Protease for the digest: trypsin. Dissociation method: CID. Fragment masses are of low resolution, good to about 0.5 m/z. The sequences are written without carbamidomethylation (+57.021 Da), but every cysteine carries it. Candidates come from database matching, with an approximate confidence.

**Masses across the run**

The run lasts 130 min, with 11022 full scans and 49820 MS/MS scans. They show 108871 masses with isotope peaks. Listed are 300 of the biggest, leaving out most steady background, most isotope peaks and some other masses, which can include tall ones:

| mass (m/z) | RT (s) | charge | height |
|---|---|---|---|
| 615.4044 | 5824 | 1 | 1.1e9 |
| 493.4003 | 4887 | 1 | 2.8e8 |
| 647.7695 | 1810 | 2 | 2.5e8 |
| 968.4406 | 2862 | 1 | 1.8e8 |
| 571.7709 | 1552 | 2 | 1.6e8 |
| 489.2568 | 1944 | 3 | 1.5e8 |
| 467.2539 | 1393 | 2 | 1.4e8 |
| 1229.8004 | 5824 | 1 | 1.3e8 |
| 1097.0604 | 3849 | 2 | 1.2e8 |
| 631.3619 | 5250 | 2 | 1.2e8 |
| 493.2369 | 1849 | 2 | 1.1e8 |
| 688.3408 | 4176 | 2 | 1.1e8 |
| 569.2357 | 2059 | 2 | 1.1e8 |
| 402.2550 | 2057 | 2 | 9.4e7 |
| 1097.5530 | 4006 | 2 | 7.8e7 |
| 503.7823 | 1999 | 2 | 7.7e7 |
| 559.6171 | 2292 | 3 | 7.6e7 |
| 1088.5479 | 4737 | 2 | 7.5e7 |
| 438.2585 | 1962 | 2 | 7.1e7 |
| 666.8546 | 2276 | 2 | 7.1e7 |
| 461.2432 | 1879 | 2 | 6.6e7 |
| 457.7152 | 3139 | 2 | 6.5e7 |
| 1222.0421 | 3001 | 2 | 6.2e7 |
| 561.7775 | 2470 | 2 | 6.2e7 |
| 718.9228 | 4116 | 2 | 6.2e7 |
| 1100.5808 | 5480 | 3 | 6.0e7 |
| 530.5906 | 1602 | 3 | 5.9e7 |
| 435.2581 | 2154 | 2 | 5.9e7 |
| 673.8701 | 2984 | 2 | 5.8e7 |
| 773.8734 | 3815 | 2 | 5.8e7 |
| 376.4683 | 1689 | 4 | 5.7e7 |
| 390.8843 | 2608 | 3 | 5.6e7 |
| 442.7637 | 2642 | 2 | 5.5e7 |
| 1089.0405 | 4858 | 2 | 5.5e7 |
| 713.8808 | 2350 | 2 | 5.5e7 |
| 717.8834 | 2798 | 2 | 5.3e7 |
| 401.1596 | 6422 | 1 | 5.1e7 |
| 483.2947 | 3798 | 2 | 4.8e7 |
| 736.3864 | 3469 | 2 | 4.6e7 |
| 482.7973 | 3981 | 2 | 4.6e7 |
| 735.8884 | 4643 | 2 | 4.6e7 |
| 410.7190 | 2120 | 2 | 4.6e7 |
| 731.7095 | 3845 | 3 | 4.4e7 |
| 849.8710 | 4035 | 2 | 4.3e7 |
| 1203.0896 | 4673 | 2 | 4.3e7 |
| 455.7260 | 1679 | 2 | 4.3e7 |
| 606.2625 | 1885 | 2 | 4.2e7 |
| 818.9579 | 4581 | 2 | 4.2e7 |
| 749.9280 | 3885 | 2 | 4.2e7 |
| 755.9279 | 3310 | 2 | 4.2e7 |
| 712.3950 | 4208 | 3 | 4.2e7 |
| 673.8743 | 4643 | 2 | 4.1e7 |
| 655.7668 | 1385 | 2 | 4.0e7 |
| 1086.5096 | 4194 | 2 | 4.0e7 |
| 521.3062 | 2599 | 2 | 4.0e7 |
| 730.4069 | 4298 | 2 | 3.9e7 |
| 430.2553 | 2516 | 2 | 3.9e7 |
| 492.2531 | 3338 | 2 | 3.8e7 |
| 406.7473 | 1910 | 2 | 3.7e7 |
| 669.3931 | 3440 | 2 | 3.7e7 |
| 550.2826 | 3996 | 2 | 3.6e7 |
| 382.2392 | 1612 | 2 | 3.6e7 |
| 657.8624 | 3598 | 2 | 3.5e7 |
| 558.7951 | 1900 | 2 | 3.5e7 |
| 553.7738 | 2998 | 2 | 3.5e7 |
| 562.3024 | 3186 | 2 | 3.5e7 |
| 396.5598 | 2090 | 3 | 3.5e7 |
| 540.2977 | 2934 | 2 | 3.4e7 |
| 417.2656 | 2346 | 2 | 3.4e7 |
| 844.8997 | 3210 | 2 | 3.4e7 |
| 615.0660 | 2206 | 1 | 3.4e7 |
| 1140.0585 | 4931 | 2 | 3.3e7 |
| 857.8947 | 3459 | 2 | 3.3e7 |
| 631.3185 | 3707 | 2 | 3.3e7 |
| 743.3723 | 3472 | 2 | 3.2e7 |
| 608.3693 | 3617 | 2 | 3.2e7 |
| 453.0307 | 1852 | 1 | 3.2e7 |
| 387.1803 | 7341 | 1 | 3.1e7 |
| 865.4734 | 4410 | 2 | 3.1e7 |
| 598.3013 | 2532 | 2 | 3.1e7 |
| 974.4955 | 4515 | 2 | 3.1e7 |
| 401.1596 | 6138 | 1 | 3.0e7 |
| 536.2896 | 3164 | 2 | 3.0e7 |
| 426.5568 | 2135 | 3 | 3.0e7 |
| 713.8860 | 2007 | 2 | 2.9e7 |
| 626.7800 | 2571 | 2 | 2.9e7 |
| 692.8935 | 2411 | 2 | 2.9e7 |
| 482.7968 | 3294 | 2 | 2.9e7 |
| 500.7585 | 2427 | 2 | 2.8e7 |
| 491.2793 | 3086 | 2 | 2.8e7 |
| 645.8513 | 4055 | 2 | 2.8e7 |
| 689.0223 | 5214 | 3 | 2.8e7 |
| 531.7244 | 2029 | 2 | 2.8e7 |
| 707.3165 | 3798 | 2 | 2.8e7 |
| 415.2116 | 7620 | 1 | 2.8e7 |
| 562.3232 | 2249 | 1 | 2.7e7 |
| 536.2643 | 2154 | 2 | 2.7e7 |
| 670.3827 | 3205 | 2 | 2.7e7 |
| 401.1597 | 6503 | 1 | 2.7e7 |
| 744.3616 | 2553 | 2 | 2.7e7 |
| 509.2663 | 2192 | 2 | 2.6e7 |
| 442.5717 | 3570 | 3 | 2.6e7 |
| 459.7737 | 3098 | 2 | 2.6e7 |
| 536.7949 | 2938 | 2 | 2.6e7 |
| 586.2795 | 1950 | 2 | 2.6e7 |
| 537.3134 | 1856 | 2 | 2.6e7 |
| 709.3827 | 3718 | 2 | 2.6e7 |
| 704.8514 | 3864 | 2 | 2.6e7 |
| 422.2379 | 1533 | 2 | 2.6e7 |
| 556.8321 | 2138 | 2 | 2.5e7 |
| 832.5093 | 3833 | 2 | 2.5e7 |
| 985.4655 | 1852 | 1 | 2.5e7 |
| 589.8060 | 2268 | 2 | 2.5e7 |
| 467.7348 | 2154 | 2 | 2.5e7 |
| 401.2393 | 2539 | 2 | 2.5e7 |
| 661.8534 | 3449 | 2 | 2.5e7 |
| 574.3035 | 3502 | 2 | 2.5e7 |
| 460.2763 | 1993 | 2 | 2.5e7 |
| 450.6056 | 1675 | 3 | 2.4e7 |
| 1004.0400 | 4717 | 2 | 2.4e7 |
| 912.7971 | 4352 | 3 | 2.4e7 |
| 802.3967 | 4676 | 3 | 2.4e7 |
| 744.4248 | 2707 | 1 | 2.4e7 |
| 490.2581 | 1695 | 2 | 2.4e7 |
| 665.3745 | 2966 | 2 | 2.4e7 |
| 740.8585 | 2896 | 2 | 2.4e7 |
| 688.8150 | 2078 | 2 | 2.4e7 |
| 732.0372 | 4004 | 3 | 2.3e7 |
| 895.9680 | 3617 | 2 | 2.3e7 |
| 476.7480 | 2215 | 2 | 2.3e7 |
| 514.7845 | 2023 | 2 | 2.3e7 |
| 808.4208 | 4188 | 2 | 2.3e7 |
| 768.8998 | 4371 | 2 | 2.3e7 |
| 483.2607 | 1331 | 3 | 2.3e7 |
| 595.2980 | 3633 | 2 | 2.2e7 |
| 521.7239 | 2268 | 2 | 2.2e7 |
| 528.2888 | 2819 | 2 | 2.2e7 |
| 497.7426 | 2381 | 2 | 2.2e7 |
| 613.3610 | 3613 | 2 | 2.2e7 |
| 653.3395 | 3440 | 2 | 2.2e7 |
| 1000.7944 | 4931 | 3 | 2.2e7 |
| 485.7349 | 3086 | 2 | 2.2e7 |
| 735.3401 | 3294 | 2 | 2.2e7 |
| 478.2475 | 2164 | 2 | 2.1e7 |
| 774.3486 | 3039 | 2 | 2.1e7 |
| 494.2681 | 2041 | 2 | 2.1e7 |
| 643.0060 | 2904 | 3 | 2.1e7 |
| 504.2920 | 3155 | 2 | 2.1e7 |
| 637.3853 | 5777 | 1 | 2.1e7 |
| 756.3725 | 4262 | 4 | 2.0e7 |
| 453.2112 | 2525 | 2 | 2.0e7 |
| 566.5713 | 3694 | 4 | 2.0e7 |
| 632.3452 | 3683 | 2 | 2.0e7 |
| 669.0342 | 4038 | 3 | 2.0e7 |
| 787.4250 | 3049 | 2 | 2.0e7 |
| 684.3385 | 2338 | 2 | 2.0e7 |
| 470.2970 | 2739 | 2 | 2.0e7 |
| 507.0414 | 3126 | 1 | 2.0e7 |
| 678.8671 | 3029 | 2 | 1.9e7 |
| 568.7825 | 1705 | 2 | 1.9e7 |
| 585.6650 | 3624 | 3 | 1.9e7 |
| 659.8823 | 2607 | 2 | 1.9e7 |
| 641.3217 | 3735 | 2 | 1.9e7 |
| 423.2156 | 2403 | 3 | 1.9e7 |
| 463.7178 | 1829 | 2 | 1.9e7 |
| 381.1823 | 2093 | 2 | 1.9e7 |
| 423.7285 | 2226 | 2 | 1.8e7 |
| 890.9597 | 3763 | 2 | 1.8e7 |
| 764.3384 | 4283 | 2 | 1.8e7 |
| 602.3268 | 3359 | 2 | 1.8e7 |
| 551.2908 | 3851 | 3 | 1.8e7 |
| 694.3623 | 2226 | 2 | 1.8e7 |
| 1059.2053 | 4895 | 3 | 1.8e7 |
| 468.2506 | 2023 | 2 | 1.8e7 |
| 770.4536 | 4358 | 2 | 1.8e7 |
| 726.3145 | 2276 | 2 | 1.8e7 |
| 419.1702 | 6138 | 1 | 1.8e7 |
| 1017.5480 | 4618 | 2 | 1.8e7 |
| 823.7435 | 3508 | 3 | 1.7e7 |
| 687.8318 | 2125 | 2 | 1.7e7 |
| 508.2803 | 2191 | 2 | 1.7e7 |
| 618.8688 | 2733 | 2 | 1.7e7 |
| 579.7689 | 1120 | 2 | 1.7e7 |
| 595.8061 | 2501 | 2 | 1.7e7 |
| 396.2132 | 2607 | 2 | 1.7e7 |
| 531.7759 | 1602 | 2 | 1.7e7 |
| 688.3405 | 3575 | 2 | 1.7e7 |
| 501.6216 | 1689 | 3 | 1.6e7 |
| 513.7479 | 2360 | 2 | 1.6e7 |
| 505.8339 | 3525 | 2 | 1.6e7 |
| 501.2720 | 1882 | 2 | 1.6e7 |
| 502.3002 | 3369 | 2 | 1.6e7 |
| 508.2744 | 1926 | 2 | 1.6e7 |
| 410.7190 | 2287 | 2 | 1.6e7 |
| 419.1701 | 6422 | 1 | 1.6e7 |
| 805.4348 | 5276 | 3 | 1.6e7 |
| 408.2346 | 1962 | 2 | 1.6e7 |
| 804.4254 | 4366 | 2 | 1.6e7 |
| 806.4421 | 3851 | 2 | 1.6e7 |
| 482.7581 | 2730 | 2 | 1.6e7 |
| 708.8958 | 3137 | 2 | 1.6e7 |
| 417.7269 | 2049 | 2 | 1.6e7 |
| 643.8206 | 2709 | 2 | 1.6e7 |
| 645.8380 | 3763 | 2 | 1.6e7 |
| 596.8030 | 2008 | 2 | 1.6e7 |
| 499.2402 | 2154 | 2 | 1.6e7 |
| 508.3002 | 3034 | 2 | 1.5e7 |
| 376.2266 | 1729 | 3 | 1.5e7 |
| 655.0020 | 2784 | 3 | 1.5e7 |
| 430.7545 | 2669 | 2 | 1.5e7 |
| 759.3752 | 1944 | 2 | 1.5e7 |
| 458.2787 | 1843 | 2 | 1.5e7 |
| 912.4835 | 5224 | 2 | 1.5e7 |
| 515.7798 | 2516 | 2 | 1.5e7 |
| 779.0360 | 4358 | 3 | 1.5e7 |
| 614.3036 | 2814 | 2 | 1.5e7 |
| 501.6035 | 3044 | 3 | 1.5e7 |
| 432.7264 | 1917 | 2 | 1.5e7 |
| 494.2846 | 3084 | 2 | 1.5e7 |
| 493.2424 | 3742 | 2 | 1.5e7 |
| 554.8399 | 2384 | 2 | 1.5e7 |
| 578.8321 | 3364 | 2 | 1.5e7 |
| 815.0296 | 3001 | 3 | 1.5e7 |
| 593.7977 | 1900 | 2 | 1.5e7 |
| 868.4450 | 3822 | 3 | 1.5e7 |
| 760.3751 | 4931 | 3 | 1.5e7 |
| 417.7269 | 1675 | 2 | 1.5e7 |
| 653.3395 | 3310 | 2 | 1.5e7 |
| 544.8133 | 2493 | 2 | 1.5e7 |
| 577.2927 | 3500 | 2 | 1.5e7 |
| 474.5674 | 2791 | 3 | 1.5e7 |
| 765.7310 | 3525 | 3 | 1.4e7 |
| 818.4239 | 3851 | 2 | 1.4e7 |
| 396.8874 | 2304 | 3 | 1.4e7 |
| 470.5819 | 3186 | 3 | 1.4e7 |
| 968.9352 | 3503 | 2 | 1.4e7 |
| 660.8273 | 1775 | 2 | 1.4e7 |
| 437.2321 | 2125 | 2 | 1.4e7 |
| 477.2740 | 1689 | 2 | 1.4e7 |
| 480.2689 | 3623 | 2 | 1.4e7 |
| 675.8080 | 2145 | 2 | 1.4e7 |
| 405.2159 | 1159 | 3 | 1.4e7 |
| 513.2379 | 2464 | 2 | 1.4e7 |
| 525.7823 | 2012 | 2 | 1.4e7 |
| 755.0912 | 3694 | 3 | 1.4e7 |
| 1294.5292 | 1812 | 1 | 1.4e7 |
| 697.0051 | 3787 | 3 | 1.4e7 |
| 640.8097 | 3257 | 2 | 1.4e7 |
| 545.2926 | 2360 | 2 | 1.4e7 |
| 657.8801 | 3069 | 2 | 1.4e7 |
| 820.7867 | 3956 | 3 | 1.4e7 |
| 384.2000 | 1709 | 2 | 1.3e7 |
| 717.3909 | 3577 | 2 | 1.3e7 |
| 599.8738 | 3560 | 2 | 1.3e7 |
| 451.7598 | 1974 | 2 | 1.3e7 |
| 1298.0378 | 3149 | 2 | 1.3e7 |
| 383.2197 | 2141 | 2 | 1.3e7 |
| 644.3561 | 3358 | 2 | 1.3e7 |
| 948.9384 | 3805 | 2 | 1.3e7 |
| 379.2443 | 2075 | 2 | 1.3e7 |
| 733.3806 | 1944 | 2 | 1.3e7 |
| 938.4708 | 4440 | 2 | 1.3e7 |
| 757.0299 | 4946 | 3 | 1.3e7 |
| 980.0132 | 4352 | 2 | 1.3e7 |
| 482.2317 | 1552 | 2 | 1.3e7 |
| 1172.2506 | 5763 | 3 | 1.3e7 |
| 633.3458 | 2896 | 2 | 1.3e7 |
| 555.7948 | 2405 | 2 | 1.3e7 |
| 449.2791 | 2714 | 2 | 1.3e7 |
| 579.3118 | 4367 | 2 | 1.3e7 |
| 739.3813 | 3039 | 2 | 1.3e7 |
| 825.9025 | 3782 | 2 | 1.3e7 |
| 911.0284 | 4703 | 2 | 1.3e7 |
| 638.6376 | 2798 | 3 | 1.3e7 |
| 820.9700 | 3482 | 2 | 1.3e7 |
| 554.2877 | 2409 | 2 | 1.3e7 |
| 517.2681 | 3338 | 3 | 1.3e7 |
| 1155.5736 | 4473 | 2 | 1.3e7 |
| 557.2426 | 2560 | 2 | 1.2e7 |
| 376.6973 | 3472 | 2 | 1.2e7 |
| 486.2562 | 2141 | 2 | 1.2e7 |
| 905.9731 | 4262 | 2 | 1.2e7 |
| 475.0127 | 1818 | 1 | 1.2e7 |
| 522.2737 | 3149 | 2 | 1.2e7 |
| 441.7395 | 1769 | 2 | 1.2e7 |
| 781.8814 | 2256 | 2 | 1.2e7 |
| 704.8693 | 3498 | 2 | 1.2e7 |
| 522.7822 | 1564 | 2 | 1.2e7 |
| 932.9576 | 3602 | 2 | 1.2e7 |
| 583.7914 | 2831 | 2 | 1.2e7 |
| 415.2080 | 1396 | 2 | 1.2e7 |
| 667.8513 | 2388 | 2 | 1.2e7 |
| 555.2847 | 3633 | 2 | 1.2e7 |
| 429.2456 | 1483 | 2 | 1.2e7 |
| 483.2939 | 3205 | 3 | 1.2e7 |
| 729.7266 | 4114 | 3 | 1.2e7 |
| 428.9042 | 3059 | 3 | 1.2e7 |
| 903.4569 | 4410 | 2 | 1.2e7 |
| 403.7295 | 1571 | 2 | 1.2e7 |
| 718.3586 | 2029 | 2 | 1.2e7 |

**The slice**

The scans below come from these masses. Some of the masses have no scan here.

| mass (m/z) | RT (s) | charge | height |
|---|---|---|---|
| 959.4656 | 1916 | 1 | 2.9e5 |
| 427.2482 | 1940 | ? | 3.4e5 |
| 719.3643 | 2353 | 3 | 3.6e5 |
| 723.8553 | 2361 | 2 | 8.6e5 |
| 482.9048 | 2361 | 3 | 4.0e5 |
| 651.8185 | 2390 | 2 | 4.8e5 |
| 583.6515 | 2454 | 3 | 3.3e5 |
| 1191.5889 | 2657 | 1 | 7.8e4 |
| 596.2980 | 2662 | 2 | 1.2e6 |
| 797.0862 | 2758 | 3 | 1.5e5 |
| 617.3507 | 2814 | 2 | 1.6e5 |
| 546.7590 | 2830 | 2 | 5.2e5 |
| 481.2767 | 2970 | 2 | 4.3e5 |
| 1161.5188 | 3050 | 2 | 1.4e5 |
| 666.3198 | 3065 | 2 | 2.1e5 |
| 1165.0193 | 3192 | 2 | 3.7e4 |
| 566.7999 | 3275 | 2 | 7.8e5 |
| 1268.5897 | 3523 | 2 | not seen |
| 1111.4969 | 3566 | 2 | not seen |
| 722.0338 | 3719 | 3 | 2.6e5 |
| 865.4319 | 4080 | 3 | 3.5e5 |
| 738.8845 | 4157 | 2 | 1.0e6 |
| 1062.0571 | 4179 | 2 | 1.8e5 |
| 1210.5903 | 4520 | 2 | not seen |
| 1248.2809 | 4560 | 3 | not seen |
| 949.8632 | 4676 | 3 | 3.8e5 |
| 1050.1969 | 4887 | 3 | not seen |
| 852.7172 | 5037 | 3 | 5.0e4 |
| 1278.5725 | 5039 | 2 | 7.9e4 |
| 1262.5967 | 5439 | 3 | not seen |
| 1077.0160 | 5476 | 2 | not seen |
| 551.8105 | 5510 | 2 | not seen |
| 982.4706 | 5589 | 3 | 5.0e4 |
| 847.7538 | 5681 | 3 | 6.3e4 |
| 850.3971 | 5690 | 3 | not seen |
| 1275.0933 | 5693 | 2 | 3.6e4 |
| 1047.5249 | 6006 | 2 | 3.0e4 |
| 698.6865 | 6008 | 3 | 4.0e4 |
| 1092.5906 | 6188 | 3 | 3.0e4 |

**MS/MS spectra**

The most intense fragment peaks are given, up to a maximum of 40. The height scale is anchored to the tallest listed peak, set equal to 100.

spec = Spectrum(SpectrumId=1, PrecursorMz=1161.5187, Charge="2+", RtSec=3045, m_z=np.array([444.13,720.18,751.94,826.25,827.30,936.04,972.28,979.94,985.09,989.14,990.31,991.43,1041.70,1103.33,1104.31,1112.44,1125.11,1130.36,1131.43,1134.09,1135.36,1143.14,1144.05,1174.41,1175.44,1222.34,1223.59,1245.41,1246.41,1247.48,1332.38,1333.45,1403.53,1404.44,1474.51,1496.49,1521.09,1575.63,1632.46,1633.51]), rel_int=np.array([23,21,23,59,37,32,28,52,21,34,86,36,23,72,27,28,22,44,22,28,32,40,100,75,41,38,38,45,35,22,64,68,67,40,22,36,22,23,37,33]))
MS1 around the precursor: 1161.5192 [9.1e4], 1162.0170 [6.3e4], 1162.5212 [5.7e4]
Interpretation: YSIYYGTAASAANYGGYGGNSSK (firm)
What each peak is: y9 (826.25), y9 13C (827.30), b9-H2O or y10-NH3 (972.28), y20 2+ (979.94), b9 (990.31), b9 13C (991.43), y11 (1103.33), y11 13C (1104.31), b11-H2O (1130.36), b11-H2O 13C (1131.43), y12 (1174.41), y12 13C (1175.44), y13 (1245.41), y13 13C (1246.41), y14 (1332.38), b13 (1333.45), y15 (1403.53), y15 13C (1404.44), y16 (1474.51), b14 (1496.49), y17 (1575.63), y18 (1632.46), y18 13C (1633.51)

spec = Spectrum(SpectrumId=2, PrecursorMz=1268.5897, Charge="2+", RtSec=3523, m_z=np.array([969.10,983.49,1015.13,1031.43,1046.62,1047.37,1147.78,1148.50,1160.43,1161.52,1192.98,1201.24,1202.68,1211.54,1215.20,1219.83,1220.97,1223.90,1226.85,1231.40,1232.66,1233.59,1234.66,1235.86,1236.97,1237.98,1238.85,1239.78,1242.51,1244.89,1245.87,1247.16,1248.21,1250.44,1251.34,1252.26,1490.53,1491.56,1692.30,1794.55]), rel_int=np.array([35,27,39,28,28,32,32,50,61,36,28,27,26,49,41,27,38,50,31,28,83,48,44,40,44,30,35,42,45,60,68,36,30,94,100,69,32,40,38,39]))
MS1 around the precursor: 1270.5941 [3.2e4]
Interpretation: DNLTLWTSDNTDEAGDEIKEAAK (tentative)
What each peak is: y10 (1031.43), b9 or y19 2+ (1046.62), y11 or b10 (1160.43), y14 (1490.53)

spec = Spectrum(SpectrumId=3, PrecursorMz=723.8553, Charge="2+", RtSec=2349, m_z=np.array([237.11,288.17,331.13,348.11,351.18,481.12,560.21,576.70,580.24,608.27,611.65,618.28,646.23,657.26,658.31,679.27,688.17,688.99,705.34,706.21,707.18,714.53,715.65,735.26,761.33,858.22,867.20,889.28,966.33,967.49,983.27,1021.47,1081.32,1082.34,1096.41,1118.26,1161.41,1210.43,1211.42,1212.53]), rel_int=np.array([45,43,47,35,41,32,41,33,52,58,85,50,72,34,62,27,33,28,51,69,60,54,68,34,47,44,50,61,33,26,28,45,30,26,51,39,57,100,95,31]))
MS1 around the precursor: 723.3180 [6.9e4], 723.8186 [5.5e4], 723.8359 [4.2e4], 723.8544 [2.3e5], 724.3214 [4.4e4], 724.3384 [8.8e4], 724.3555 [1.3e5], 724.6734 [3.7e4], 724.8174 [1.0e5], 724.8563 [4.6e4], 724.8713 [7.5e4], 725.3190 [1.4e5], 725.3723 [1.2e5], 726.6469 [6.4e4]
Interpretation: HVEDVCSGVIFGK (firm)
What each peak is: b2 (237.11), b3-H2O (348.11), y3 (351.18), b4 (481.12), b5 (580.24), precursor-H2O 2+ (714.53), y8 (867.20), y9 (966.33), b9 (983.27), y10 (1081.32), y10 13C (1082.34), b10 (1096.41), y11 (1210.43), y11 13C (1211.42)

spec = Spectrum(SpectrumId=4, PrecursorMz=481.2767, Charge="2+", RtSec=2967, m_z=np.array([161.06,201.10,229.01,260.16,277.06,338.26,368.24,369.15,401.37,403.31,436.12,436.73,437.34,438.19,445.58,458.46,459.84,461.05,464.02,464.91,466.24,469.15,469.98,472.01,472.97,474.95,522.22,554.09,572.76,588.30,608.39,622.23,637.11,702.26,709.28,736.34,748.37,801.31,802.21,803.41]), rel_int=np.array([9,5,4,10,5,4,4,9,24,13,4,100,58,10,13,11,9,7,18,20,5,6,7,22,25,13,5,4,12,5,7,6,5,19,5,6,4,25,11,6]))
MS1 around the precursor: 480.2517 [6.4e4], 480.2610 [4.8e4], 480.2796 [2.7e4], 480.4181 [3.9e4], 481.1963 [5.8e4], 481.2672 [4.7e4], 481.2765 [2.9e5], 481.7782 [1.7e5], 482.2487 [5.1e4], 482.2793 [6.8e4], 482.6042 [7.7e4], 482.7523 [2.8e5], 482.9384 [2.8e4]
Interpretation: RELFGVVAA (tentative)
What each peak is: y2 (161.06), y3 (260.16), b7 2+ (401.37), b8 2+ (436.73), precursor-H2O 2+ (472.01), b6 (702.26), b7 (801.31), b7 13C (802.21)

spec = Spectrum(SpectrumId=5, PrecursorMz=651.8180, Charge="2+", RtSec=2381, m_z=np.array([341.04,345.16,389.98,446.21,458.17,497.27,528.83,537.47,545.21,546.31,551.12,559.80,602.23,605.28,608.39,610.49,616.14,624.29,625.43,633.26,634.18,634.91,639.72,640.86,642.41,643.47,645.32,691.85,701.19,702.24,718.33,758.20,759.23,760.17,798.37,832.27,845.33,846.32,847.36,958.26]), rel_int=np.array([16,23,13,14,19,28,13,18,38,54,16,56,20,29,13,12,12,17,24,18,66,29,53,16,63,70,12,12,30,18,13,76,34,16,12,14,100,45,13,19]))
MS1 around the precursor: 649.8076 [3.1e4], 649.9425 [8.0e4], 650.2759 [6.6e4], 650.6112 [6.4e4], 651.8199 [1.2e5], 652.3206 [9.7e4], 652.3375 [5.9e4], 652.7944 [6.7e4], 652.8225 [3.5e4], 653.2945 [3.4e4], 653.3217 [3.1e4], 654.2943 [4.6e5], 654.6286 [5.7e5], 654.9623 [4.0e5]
Interpretation: SPCLSGPVCGLR (firm)
What each peak is: y3 or b3 (345.16), b4 (458.17), b5 (545.21), y10 2+ (559.80), b6 (602.23), y11 2+ (608.39), precursor-H2O 2+ (642.41), y6 (701.19), y7 (758.20), y7 13C (759.23), b8 (798.37), y8 (845.33), y8 13C (846.32), b9 or y9 (958.26)

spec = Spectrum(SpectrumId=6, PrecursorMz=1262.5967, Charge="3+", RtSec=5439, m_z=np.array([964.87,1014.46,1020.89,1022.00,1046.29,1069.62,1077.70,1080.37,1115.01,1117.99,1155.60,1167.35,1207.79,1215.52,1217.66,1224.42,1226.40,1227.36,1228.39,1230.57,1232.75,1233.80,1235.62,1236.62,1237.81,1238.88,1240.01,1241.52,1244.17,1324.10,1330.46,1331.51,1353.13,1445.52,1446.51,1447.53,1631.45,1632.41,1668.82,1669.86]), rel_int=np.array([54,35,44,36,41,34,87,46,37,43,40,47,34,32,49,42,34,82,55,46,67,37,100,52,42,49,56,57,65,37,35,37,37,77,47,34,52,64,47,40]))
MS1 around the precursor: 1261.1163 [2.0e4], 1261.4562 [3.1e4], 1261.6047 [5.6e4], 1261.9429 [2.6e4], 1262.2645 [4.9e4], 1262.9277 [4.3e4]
Interpretation: LGYQCPDHVNPAEFLADLISVDYSSSDTIQSSQK picked at isotope +1 (good)
What each peak is: b18 2+ (1020.89), b19 2+ (1077.70), y10 (1080.37), y11 (1167.35), y12 (1330.46), b24 2+ (1353.13), y13 (1445.52), y13 13C (1446.51), y15 (1631.45), y15 13C (1632.41), b30 2+ (1668.82)

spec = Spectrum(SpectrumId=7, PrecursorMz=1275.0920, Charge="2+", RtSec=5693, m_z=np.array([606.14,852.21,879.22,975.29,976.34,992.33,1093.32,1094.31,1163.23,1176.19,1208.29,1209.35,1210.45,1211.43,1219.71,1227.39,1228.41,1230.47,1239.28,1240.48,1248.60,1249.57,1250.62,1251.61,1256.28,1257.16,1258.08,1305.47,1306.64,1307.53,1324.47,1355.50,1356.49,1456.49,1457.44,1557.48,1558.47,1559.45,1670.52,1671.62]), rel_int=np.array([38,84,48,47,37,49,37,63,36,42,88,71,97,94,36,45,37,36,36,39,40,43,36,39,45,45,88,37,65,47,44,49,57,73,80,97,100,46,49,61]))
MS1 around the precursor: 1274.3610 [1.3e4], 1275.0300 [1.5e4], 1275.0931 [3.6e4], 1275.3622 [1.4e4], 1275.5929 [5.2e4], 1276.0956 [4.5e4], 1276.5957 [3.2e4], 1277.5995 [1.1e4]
Interpretation: DAQNTFAMLTTFNEIDMTNLMK (good)
What each peak is: y5 (606.14), y7 (852.21), b8 (879.22), b9-NH3 (975.29), b9-NH3 13C (976.34), b9 (992.33), b10 (1093.32), y9 (1094.31), y10 (1208.29), y10 13C (1209.35), y11 (1355.50), y12 (1456.49), y12 13C (1457.44), y13 (1557.48), y13 13C (1558.47), y14 (1670.52), y14 13C (1671.62)

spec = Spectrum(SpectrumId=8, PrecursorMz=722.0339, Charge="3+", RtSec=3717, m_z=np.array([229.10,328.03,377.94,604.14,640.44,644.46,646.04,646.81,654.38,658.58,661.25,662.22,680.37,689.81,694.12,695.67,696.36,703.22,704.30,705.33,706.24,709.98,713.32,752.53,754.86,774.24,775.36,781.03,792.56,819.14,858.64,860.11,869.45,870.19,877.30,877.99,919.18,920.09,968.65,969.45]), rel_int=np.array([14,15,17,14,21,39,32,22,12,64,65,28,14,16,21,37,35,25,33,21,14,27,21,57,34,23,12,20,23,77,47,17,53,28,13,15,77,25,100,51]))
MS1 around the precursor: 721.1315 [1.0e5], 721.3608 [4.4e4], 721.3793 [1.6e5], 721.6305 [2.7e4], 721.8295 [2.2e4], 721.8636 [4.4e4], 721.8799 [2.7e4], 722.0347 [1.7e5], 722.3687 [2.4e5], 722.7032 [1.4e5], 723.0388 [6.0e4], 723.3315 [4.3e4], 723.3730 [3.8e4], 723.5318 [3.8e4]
Interpretation: VEVVTPEDHLGDVIGDLNSR (good)
What each peak is: b2 (229.10), b3 (328.03), y5 (604.14), y18 3+ or b12 2+ (646.04), y6 (661.25), y6 13C (662.22), b13 2+ (695.67), b14 2+ (752.53), y7 (774.24), y7 13C (775.36), b15 2+ (781.03), y15 2+ (819.14), b8 or y16 2+ (869.45), y17 2+ (919.18), y18 2+ (968.65)

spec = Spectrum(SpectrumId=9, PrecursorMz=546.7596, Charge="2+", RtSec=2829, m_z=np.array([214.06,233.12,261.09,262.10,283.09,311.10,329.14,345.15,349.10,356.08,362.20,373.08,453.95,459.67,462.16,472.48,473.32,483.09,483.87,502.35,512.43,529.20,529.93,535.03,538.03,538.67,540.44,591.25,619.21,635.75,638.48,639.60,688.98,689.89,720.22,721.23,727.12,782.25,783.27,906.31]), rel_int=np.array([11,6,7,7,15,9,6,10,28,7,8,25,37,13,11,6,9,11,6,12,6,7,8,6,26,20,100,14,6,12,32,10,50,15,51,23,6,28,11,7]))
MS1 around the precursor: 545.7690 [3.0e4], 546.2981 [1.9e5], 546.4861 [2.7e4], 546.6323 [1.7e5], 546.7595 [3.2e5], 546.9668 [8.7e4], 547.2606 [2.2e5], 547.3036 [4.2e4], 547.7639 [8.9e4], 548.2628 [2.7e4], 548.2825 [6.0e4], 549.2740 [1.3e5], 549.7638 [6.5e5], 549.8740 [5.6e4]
Interpretation: WWEEISSR (firm)
What each peak is: y2 (262.10), a2 (345.15), y3 (349.10), b2-NH3 (356.08), b2 (373.08), y7 2+ (453.95), y4 (462.16), precursor-NH3 2+ (538.67), y5 (591.25), y6 (720.22), y6 13C (721.23), y7 (906.31)

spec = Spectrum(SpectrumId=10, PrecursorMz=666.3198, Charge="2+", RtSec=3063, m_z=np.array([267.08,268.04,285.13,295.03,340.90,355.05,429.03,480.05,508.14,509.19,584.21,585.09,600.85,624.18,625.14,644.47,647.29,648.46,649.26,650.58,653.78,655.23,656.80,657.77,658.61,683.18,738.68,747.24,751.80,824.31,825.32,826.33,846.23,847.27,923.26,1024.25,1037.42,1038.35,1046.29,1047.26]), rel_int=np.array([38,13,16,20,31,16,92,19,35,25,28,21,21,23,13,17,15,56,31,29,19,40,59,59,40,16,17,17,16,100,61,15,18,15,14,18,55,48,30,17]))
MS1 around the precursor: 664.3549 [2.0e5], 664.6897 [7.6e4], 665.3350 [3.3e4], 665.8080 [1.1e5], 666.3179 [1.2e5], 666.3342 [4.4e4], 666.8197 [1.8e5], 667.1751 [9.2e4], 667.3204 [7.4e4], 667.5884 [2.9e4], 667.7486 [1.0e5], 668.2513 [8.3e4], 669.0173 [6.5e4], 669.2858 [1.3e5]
Interpretation: MYGGVSLDSFQK (firm)
What each peak is: a2 (267.08), b2 (295.03), a5 (480.05), b5 (508.14), y4 (509.19), y11 2+ (600.85), y5 (624.18), y7 (824.31), y7 13C (825.32), y8 (923.26), y10 (1037.42)

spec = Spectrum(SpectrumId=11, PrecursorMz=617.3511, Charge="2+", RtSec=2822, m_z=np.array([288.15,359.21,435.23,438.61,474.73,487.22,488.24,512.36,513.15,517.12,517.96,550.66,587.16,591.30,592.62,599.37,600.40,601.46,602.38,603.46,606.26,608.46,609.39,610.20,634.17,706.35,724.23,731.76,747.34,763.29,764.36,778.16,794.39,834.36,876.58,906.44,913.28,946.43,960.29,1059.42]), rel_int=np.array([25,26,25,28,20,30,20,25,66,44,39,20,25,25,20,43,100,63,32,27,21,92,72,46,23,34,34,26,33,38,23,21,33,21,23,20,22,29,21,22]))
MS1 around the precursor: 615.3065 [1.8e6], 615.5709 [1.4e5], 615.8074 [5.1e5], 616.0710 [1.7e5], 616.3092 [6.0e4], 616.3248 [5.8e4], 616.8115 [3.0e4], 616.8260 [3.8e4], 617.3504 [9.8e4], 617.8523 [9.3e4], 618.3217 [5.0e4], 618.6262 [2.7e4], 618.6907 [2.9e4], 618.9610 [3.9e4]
Interpretation: SIQAAYIQAIR (firm)
What each peak is: y2 (288.15), y3 (359.21), y4 (487.22), y9 2+ (517.12), y5 (600.40), a6 (606.26), precursor-H2O 2+ (608.46), b6 (634.17), b7 (747.34), y6 (763.29), y6 13C (764.36), y7 (834.36), b9 (946.43), b10 (1059.42)

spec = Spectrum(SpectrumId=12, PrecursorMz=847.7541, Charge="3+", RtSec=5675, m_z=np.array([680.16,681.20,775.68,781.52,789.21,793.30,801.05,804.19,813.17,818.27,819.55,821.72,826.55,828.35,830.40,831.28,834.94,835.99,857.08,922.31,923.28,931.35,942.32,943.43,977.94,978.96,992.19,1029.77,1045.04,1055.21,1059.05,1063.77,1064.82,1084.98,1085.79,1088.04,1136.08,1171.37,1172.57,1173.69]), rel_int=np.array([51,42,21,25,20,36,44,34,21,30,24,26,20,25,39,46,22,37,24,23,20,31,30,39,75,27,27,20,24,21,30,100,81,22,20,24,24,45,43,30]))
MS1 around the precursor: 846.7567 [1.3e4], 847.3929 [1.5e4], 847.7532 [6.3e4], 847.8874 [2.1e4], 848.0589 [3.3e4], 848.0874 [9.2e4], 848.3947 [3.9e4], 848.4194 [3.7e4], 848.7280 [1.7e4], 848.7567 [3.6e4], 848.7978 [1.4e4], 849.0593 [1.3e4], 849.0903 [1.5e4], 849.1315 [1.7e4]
Interpretation: AEATDVANAVLDGSDAILLGAETFR plus a sodium ion in place of a proton (+21.982 Da), site not determined (tentative)
What each peak is: y6 (680.16), y7 (793.30), b17 2+ (818.27), b19-H2O 2+ (922.31), b19 2+ (931.35), b10 or y18 2+ (942.32), y19 2+ (977.94), y21 2+ (1084.98), y23 2+ (1171.37)

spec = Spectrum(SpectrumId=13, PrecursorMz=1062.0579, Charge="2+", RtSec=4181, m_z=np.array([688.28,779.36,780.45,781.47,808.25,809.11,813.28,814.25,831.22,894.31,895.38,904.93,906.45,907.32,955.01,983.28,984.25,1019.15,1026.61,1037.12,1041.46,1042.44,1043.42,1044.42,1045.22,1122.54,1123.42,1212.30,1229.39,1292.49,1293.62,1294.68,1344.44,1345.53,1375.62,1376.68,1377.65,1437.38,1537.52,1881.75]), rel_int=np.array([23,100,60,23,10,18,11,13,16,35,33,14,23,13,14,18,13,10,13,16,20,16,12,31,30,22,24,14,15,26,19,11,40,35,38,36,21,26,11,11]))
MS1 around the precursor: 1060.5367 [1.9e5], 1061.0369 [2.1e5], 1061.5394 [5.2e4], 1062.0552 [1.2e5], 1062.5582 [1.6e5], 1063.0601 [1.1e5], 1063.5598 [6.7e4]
Interpretation: TIAGTAANMGIDIDPPVLEPK (good)
What each peak is: y7 (779.36), y7 13C (780.45), b9-H2O (813.28), b9-NH3 (814.25), b9 (831.22), y8 (894.31), y19 2+ (955.01), b11-H2O (983.28), b11-H2O 13C (984.25), y10 (1122.54), b13 (1229.39), y12 (1292.49), y12 13C (1293.62), b14 (1344.44), b14 13C (1345.53), y14 (1537.52)

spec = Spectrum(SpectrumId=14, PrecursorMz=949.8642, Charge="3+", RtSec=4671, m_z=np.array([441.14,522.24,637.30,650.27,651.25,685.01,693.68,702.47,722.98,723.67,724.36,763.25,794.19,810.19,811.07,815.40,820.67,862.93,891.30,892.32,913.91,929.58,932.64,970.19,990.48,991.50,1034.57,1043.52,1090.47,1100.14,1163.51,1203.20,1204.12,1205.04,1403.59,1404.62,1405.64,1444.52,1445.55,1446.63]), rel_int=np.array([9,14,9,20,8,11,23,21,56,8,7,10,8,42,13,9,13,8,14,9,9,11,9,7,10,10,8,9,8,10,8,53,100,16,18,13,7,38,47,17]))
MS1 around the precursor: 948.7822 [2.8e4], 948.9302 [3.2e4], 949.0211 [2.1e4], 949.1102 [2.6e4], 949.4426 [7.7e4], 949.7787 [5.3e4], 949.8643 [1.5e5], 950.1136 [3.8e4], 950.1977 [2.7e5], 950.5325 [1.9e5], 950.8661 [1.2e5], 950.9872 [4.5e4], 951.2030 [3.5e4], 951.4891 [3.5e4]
Interpretation: LPAKPQNIQNVSIPEDLVQIQAYLR (good)
What each peak is: y4 (522.24), b12-NH3 2+ or b12-H2O 2+ (637.30), y5 (650.27), y5 13C (651.25), b13 2+ (702.47), y12 2+ (722.98), y6 (763.25), b15 2+ (815.40), y7 (891.30), y7 13C (892.32), y16 2+ or b17 2+ (929.58), b18-H2O 2+ (970.19), y8 or b9 (990.48), b19 2+ (1043.52), b20-H2O 2+ (1090.47), b21 2+ (1163.51), b13 (1403.59), b13 13C (1404.62), y12 (1444.52)

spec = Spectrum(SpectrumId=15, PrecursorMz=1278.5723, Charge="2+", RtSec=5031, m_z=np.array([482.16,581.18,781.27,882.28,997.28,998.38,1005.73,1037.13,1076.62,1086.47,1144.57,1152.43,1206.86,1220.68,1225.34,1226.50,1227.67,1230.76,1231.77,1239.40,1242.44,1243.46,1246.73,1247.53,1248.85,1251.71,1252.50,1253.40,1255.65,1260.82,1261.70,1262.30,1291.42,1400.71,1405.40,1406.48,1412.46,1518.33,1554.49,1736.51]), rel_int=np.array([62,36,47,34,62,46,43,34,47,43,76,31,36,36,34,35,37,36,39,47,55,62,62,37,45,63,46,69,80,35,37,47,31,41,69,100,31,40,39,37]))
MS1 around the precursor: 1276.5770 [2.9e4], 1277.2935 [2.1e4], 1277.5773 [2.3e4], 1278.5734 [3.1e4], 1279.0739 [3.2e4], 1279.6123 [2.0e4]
Interpretation: AAFDTSLDCGINFFDTAEVYGSR (firm)
What each peak is: y4 (482.16), y5 (581.18), y7 (781.27), y8 (882.28), y9 (997.28), y9 13C (998.38), y19 2+ (1076.62), y10 (1144.57), y11 (1291.42), y12 (1405.40), b13 (1412.46), y13 (1518.33)

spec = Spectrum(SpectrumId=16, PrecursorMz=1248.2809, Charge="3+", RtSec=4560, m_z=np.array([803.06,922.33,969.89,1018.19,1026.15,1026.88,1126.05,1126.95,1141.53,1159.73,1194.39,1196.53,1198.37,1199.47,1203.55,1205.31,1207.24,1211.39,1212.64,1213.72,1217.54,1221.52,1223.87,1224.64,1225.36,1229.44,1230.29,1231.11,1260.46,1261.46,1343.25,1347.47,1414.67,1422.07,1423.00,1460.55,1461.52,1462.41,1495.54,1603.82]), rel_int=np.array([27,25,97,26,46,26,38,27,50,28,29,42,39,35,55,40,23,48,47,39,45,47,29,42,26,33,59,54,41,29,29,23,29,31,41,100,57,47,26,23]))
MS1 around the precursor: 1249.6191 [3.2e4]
Interpretation: VEEISQTIDSENFTVQNSVQFSGPLATTSLSTNAK (good)
What each peak is: y9 (922.33), y20 2+ (1026.15), y22 2+ (1126.05), b21 2+ (1198.37), y12 (1203.55), y13 (1260.46), y13 13C (1261.46), y14 (1347.47), y27 2+ (1422.07)

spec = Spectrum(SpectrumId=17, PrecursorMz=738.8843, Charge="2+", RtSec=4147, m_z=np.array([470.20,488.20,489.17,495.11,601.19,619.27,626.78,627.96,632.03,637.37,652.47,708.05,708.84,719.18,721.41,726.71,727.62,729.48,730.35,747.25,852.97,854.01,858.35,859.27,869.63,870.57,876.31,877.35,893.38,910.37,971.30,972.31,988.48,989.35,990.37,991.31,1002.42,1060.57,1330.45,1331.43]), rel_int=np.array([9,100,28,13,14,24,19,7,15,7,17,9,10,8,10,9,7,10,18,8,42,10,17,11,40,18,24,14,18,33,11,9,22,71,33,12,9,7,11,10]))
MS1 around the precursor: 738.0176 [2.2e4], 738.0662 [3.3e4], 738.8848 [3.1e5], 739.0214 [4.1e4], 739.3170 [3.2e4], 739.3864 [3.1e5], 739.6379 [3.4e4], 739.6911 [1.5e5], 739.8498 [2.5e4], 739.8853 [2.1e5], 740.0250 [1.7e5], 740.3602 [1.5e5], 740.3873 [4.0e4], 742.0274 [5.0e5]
Interpretation: ITMAALEQMPLMK (firm)
What each peak is: y4-H2O or b5-H2O (470.20), y4 or b5 (488.20), y8 2+ (495.11), b6 or y5-H2O (601.19), y5 (619.27), y6 (747.25), b8 (858.35), y7 (876.31), y7 13C (877.35), b9-H2O (971.30), y8 or b9 (989.35), y9 (1060.57), b12 (1330.45), b12 13C (1331.43)

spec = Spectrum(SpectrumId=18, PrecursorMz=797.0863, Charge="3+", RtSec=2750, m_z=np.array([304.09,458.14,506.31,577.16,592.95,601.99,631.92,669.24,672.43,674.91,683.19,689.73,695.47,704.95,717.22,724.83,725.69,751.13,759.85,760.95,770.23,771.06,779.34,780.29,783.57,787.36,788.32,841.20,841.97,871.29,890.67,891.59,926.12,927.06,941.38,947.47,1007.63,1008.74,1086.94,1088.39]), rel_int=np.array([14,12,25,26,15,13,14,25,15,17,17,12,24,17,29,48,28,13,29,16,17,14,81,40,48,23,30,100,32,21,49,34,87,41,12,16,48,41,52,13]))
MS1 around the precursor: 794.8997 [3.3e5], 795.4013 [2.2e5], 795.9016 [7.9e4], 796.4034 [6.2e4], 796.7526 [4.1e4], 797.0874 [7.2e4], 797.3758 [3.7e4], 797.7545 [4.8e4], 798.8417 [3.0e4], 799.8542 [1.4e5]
Interpretation: SESAYAVYQQHLANRPVSVLR picked at isotope +1 (firm)
What each peak is: b3 (304.09), y9 2+ (506.31), y17 3+ (672.43), b12 2+ or y18-H2O 3+ (689.73), y12 2+ (695.47), b13 2+ or y19 3+ (724.83), y13 2+ (759.85), y14 2+ (841.20), b8 (871.29), y15 2+ (890.67), y16 2+ (926.12), y17 2+ (1007.63), y19 2+ (1086.94)

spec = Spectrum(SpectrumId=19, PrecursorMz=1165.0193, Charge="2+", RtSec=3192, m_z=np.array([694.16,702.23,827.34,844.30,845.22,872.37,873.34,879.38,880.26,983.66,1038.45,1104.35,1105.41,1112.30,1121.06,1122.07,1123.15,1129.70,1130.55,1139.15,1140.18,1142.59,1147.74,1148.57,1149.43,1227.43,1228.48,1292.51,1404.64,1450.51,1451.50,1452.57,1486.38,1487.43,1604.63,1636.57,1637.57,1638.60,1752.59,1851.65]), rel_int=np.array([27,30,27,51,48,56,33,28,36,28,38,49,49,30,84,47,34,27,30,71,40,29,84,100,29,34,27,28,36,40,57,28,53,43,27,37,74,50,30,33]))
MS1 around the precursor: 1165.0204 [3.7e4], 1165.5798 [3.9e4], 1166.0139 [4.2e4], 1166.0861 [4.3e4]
Interpretation: WLATDKEPYSTSASVDVDCNA (fair)
What each peak is: b7-NH3 (827.34), b7 (844.30), y8 (879.38), b18 2+ (983.66), b9 (1104.35), b11 (1292.51), b13 (1450.51), b15 (1636.57)

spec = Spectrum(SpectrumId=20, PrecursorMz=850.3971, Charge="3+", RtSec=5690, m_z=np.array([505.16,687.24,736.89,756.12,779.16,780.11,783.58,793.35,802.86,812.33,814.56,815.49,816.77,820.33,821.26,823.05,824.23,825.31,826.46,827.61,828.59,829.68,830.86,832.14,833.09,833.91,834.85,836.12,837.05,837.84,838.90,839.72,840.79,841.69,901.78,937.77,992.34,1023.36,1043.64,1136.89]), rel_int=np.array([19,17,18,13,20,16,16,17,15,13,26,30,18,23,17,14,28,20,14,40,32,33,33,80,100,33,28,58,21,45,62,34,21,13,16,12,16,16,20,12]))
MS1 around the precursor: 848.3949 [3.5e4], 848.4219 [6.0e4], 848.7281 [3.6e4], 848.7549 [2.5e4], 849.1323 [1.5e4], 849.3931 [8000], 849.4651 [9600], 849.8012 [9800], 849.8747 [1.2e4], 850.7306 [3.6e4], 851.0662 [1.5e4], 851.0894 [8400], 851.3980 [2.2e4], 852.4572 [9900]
Interpretation: DAQNTFAMLTTFNEIDMTNLMK (tentative)
What each peak is: y4 (505.16), b14 2+ (793.35), y14 2+ (836.12), y15 2+ (901.78), b9 (992.34), b18 2+ (1023.36), b20 2+ (1136.89)

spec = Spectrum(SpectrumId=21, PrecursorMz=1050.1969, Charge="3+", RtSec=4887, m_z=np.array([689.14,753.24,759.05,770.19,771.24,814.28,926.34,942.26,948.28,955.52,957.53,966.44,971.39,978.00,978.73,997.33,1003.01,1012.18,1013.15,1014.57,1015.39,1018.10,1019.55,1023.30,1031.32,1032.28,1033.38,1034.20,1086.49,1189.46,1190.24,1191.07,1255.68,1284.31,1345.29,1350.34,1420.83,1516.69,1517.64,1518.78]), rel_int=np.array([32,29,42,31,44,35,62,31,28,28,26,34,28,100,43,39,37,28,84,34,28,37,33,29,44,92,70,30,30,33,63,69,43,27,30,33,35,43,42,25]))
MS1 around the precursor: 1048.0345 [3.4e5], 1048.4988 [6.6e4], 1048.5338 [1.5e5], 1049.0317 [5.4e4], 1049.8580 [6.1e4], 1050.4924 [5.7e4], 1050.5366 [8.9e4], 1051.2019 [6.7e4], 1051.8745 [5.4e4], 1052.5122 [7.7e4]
Interpretation: IPVCGMISQYNLQQPEGVHNLFYLISK (tentative)
What each peak is: y13 2+ (759.05), y6 (770.19), b7 (771.24), y8 (997.33), y20 2+ (1189.46), b21 2+ (1190.24), b23 2+ (1345.29), y13 (1516.69), y13 13C (1517.64)

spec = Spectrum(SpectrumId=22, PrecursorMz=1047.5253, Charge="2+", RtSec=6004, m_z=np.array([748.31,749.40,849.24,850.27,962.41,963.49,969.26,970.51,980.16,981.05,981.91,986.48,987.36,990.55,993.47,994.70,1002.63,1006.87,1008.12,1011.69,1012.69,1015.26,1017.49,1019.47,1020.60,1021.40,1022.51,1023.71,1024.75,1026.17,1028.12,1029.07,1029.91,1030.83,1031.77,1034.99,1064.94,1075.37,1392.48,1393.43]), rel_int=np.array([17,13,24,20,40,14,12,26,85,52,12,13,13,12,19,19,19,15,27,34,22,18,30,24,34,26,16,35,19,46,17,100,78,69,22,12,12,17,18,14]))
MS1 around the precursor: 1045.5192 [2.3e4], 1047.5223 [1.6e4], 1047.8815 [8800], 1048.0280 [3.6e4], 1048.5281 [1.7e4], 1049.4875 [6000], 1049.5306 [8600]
Interpretation: TWVDSLGEMILTNLTTGDK (good)
What each peak is: y7 (748.31), y8 (849.24), y9 (962.41), y9 13C (963.49), b9 (1019.47), y10 (1075.37), y13 (1392.48), y13 13C (1393.43)

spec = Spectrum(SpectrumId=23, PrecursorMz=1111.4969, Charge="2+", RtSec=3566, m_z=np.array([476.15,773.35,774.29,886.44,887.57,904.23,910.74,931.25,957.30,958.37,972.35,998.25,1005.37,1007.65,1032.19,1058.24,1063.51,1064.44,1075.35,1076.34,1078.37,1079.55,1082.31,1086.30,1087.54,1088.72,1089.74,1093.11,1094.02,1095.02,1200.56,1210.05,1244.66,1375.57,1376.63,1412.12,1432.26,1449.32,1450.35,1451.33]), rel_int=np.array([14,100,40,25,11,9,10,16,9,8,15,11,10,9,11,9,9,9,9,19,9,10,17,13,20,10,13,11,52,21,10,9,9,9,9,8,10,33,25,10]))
Interpretation: LDMCDEEENEALPTVSLEK (good)
What each peak is: y4 (476.15), y7 (773.35), y7 13C (774.29), y8 (886.44), y8 13C (887.57), y11 (1200.56), b12 (1449.32), b12 13C (1450.35)

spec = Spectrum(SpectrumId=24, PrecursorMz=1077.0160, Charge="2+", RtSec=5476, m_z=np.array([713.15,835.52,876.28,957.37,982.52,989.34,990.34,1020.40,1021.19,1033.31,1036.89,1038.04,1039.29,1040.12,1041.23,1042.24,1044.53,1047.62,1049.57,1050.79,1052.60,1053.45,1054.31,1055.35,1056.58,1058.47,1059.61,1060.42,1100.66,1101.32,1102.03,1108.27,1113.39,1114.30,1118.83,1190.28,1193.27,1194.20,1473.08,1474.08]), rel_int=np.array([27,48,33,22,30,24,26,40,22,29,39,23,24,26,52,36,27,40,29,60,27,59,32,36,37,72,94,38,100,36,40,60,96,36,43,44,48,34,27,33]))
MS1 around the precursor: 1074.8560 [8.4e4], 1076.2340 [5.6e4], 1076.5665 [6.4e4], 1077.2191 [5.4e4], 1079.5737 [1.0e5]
Interpretation: IPYLSEFLNSLYDCQYK (good)
What each peak is: y5 (713.15), y6 (876.28), y7 (989.34), y16 2+ (1020.40), a9 (1049.57), y9 (1190.28)

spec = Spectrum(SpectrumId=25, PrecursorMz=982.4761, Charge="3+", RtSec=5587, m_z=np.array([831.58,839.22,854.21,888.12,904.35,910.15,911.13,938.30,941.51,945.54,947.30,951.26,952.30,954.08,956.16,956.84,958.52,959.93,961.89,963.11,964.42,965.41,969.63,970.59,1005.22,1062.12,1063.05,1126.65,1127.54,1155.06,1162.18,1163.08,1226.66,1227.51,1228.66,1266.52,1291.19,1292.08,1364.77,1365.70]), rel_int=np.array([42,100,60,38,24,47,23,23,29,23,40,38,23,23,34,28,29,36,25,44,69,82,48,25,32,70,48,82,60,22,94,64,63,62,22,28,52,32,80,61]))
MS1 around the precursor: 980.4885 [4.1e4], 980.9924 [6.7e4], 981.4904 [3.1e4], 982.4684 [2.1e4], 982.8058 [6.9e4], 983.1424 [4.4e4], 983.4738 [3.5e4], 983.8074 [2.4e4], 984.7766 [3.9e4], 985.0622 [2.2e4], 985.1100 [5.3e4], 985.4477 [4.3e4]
Interpretation: GCFEEAENAYLNLLEDNPLDQIIHK (good)
What each peak is: y14 2+ (831.58), y15 2+ (888.12), y8-H2O (945.54), y16 2+ (969.63), y17 2+ (1005.22), y18 2+ (1062.12), y19 2+ (1126.65), y20 2+ (1162.18), y21 2+ (1226.66), y22 2+ (1291.19), y23 2+ (1364.77)

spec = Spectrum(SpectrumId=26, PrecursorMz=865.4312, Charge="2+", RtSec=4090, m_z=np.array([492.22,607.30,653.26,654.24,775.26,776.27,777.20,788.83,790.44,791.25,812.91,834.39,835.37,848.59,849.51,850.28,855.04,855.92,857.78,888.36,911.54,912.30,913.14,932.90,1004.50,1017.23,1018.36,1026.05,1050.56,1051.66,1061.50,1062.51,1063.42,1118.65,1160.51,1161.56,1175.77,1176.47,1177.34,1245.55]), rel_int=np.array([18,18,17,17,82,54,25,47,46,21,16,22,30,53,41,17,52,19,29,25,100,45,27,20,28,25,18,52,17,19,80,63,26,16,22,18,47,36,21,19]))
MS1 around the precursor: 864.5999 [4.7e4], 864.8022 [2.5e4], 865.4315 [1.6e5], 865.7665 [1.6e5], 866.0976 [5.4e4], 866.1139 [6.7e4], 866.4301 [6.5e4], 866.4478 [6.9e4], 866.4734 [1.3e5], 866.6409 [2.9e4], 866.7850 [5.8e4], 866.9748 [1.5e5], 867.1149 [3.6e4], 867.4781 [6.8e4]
Interpretation: no peptide assigned

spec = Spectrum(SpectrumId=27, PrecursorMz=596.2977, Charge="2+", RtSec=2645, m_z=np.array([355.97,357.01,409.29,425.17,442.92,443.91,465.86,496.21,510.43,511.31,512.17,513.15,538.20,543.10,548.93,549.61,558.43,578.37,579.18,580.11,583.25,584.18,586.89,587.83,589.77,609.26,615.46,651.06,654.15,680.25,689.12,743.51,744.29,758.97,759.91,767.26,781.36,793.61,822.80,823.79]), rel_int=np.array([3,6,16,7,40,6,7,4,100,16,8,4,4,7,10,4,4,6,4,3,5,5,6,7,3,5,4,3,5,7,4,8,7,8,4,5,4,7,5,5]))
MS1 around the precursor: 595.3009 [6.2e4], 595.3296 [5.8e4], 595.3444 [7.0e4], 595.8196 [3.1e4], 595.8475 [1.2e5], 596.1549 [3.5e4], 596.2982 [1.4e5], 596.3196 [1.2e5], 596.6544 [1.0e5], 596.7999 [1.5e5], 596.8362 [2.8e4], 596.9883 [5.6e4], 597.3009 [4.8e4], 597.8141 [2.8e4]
Interpretation: GDPEIAALYDK (firm)
What each peak is: y3 (425.17), y9 2+ (510.43), y4 (538.20), b6 (583.25), y5 (609.26), y6 (680.25), b8 (767.26)

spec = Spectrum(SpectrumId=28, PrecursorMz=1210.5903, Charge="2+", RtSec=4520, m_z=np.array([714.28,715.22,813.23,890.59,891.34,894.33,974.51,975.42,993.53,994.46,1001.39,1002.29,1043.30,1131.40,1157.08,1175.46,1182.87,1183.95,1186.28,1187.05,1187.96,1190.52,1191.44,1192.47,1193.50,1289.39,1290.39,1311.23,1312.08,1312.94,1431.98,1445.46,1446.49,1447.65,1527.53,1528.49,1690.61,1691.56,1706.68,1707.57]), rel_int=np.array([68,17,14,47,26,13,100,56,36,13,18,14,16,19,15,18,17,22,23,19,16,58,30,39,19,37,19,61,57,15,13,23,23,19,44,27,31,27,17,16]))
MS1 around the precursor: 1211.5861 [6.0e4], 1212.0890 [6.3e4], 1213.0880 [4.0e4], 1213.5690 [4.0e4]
Interpretation: TGFQNGELQGVVFDDVPEALER (good)
What each peak is: y6 (714.28), y6 13C (715.22), y7 (813.23), y9 (1043.30), b11 (1131.40), y10 (1190.52), y10 13C (1191.44), y11 (1289.39), y11 13C (1290.39), y13 (1445.46), y13 13C (1446.49), b16 (1706.68), b16 13C (1707.57)

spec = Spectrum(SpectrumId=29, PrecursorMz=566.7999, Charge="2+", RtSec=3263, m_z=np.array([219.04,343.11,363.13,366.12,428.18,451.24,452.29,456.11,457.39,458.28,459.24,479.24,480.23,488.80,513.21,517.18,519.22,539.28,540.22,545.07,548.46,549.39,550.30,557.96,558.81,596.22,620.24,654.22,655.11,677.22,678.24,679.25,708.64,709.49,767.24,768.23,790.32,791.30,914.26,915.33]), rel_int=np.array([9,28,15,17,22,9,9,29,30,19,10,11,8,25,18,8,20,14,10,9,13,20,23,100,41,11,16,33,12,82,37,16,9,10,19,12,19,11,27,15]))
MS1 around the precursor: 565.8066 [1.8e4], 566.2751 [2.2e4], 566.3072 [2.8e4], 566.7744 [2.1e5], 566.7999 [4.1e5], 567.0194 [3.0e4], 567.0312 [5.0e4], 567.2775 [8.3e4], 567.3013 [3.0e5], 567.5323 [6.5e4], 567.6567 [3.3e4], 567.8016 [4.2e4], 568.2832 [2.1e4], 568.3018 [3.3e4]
Interpretation: VGWIGTGVMGR (firm)
What each peak is: b3 (343.11), y3 (363.13), a4 (428.18), b4 (456.11), y9 2+ (488.80), b5 (513.21), y10 2+ (517.18), y5 (519.22), precursor-H2O 2+ (557.96), b6-H2O (596.22), y6 (620.24), y7 (677.22), y7 13C (678.24), y8 (790.32), y8 13C (791.30)

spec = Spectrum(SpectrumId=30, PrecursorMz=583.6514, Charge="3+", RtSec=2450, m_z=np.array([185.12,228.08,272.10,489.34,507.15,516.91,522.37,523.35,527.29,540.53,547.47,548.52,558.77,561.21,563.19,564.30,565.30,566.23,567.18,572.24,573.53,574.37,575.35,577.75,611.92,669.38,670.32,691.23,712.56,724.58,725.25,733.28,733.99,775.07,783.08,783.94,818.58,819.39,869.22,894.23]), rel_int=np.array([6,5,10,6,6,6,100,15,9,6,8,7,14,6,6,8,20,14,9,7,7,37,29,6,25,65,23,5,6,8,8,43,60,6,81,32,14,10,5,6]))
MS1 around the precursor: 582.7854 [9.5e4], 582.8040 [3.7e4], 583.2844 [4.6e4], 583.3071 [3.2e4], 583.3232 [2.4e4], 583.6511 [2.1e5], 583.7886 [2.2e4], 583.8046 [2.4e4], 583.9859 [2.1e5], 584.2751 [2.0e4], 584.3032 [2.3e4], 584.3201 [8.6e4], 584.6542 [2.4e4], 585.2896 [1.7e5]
Interpretation: LAVENGAAGIIVSNHGAR (speculative); LAVQN(deam)GAAGIIVSNHGAR (speculative); LAVQNGAAGIIVSN(deam)HGAR (speculative)
What each peak is (best match): b2 (185.12), y2-H2O (228.08), y16 3+ (522.37), b5 (527.29), y12-H2O 2+ (574.37), precursor-H2O 3+ (577.75), y13 2+ (611.92), y15 2+ (733.28), y16 2+ (783.08), y17 2+ (818.58)

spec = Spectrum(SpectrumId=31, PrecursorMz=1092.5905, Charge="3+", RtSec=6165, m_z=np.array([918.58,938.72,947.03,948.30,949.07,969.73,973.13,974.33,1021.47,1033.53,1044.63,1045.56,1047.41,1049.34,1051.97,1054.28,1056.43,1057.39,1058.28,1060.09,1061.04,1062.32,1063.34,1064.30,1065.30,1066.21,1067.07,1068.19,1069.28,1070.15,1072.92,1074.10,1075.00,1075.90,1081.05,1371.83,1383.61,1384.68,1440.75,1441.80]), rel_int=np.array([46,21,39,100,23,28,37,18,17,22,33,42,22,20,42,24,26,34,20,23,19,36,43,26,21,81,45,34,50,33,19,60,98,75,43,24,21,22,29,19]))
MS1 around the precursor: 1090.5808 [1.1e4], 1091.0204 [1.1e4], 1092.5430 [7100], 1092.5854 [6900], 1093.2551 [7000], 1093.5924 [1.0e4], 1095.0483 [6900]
Interpretation: FVDNTDPAGIDHQLAQLGPELATTLVIVISK (tentative)
What each peak is: b17 2+ (918.58), b18 2+ (947.03), y10 (1044.63), b20 2+ (1060.09), y20 2+ (1066.21), y13 (1383.61), y13 13C (1384.68), y14 (1440.75), y14 13C (1441.80)

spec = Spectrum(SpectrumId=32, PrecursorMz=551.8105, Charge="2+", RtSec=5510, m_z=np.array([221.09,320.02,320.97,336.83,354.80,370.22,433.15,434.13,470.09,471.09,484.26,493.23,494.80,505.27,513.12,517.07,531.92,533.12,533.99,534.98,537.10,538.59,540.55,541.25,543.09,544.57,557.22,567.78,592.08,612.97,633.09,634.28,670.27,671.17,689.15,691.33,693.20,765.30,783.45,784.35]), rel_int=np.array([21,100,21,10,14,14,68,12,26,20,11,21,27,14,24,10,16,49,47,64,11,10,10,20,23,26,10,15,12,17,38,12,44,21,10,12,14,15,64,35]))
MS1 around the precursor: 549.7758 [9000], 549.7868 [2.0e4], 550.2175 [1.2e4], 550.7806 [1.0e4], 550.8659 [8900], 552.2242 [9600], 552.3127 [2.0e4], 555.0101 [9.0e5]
Interpretation: GIADLSILPGF (good)
What each peak is: y3 (320.02), y4 (433.15), y4 13C (434.13), b5 (470.09), b6 (557.22), y6 (633.09), y6 13C (634.28), b7 (670.27), b7 13C (671.17), b8-H2O (765.30), b8 (783.45), b8 13C (784.35)

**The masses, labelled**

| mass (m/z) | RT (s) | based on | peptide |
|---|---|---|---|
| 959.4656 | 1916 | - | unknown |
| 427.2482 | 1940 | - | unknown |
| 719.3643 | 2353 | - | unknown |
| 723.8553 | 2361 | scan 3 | HVEDVCSGVIFGK |
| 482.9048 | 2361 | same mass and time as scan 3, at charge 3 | HVEDVCSGVIFGK |
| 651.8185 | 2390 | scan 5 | SPCLSGPVCGLR |
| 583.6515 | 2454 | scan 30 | LAVENGAAGIIVSNHGAR (only a guess) |
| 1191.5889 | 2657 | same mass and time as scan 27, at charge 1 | GDPEIAALYDK |
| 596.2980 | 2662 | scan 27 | GDPEIAALYDK |
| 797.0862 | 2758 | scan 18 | SESAYAVYQQHLANRPVSVLR picked at isotope +1 |
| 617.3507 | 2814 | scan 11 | SIQAAYIQAIR |
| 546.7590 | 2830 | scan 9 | WWEEISSR |
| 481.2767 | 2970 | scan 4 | RELFGVVAA (only a guess) |
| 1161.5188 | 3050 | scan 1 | YSIYYGTAASAANYGGYGGNSSK |
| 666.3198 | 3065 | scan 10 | MYGGVSLDSFQK |
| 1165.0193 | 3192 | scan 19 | WLATDKEPYSTSASVDVDCNA (uncertain) |
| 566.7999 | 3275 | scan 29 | VGWIGTGVMGR |
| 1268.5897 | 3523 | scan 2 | DNLTLWTSDNTDEAGDEIKEAAK (uncertain) |
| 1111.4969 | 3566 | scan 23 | LDMCDEEENEALPTVSLEK |
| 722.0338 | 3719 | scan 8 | VEVVTPEDHLGDVIGDLNSR |
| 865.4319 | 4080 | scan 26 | unknown |
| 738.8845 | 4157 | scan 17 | ITMAALEQMPLMK |
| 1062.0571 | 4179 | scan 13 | TIAGTAANMGIDIDPPVLEPK |
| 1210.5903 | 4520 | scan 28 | TGFQNGELQGVVFDDVPEALER |
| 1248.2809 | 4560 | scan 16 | VEEISQTIDSENFTVQNSVQFSGPLATTSLSTNAK |
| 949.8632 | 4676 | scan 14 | LPAKPQNIQNVSIPEDLVQIQAYLR |
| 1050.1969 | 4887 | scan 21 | IPVCGMISQYNLQQPEGVHNLFYLISK (uncertain) |
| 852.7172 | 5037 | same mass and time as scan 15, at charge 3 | AAFDTSLDCGINFFDTAEVYGSR |
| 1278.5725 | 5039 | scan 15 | AAFDTSLDCGINFFDTAEVYGSR |
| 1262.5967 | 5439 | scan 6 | LGYQCPDHVNPAEFLADLISVDYSSSDTIQSSQK picked at isotope +1 |
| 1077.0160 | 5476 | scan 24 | IPYLSEFLNSLYDCQYK |
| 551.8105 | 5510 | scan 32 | GIADLSILPGF |
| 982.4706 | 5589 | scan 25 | GCFEEAENAYLNLLEDNPLDQIIHK |
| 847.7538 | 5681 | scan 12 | AEATDVANAVLDGSDAILLGAETFR and a sodium ion in place of a proton (+21.982 Da), position not fixed by the fragments (only a guess) |
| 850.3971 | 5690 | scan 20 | DAQNTFAMLTTFNEIDMTNLMK (uncertain) |
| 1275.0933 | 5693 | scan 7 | DAQNTFAMLTTFNEIDMTNLMK |
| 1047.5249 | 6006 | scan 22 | TWVDSLGEMILTNLTTGDK |
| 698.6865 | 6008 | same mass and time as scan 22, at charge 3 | TWVDSLGEMILTNLTTGDK |
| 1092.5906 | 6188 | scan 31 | FVDNTDPAGIDHQLAQLGPELATTLVIVISK (uncertain) |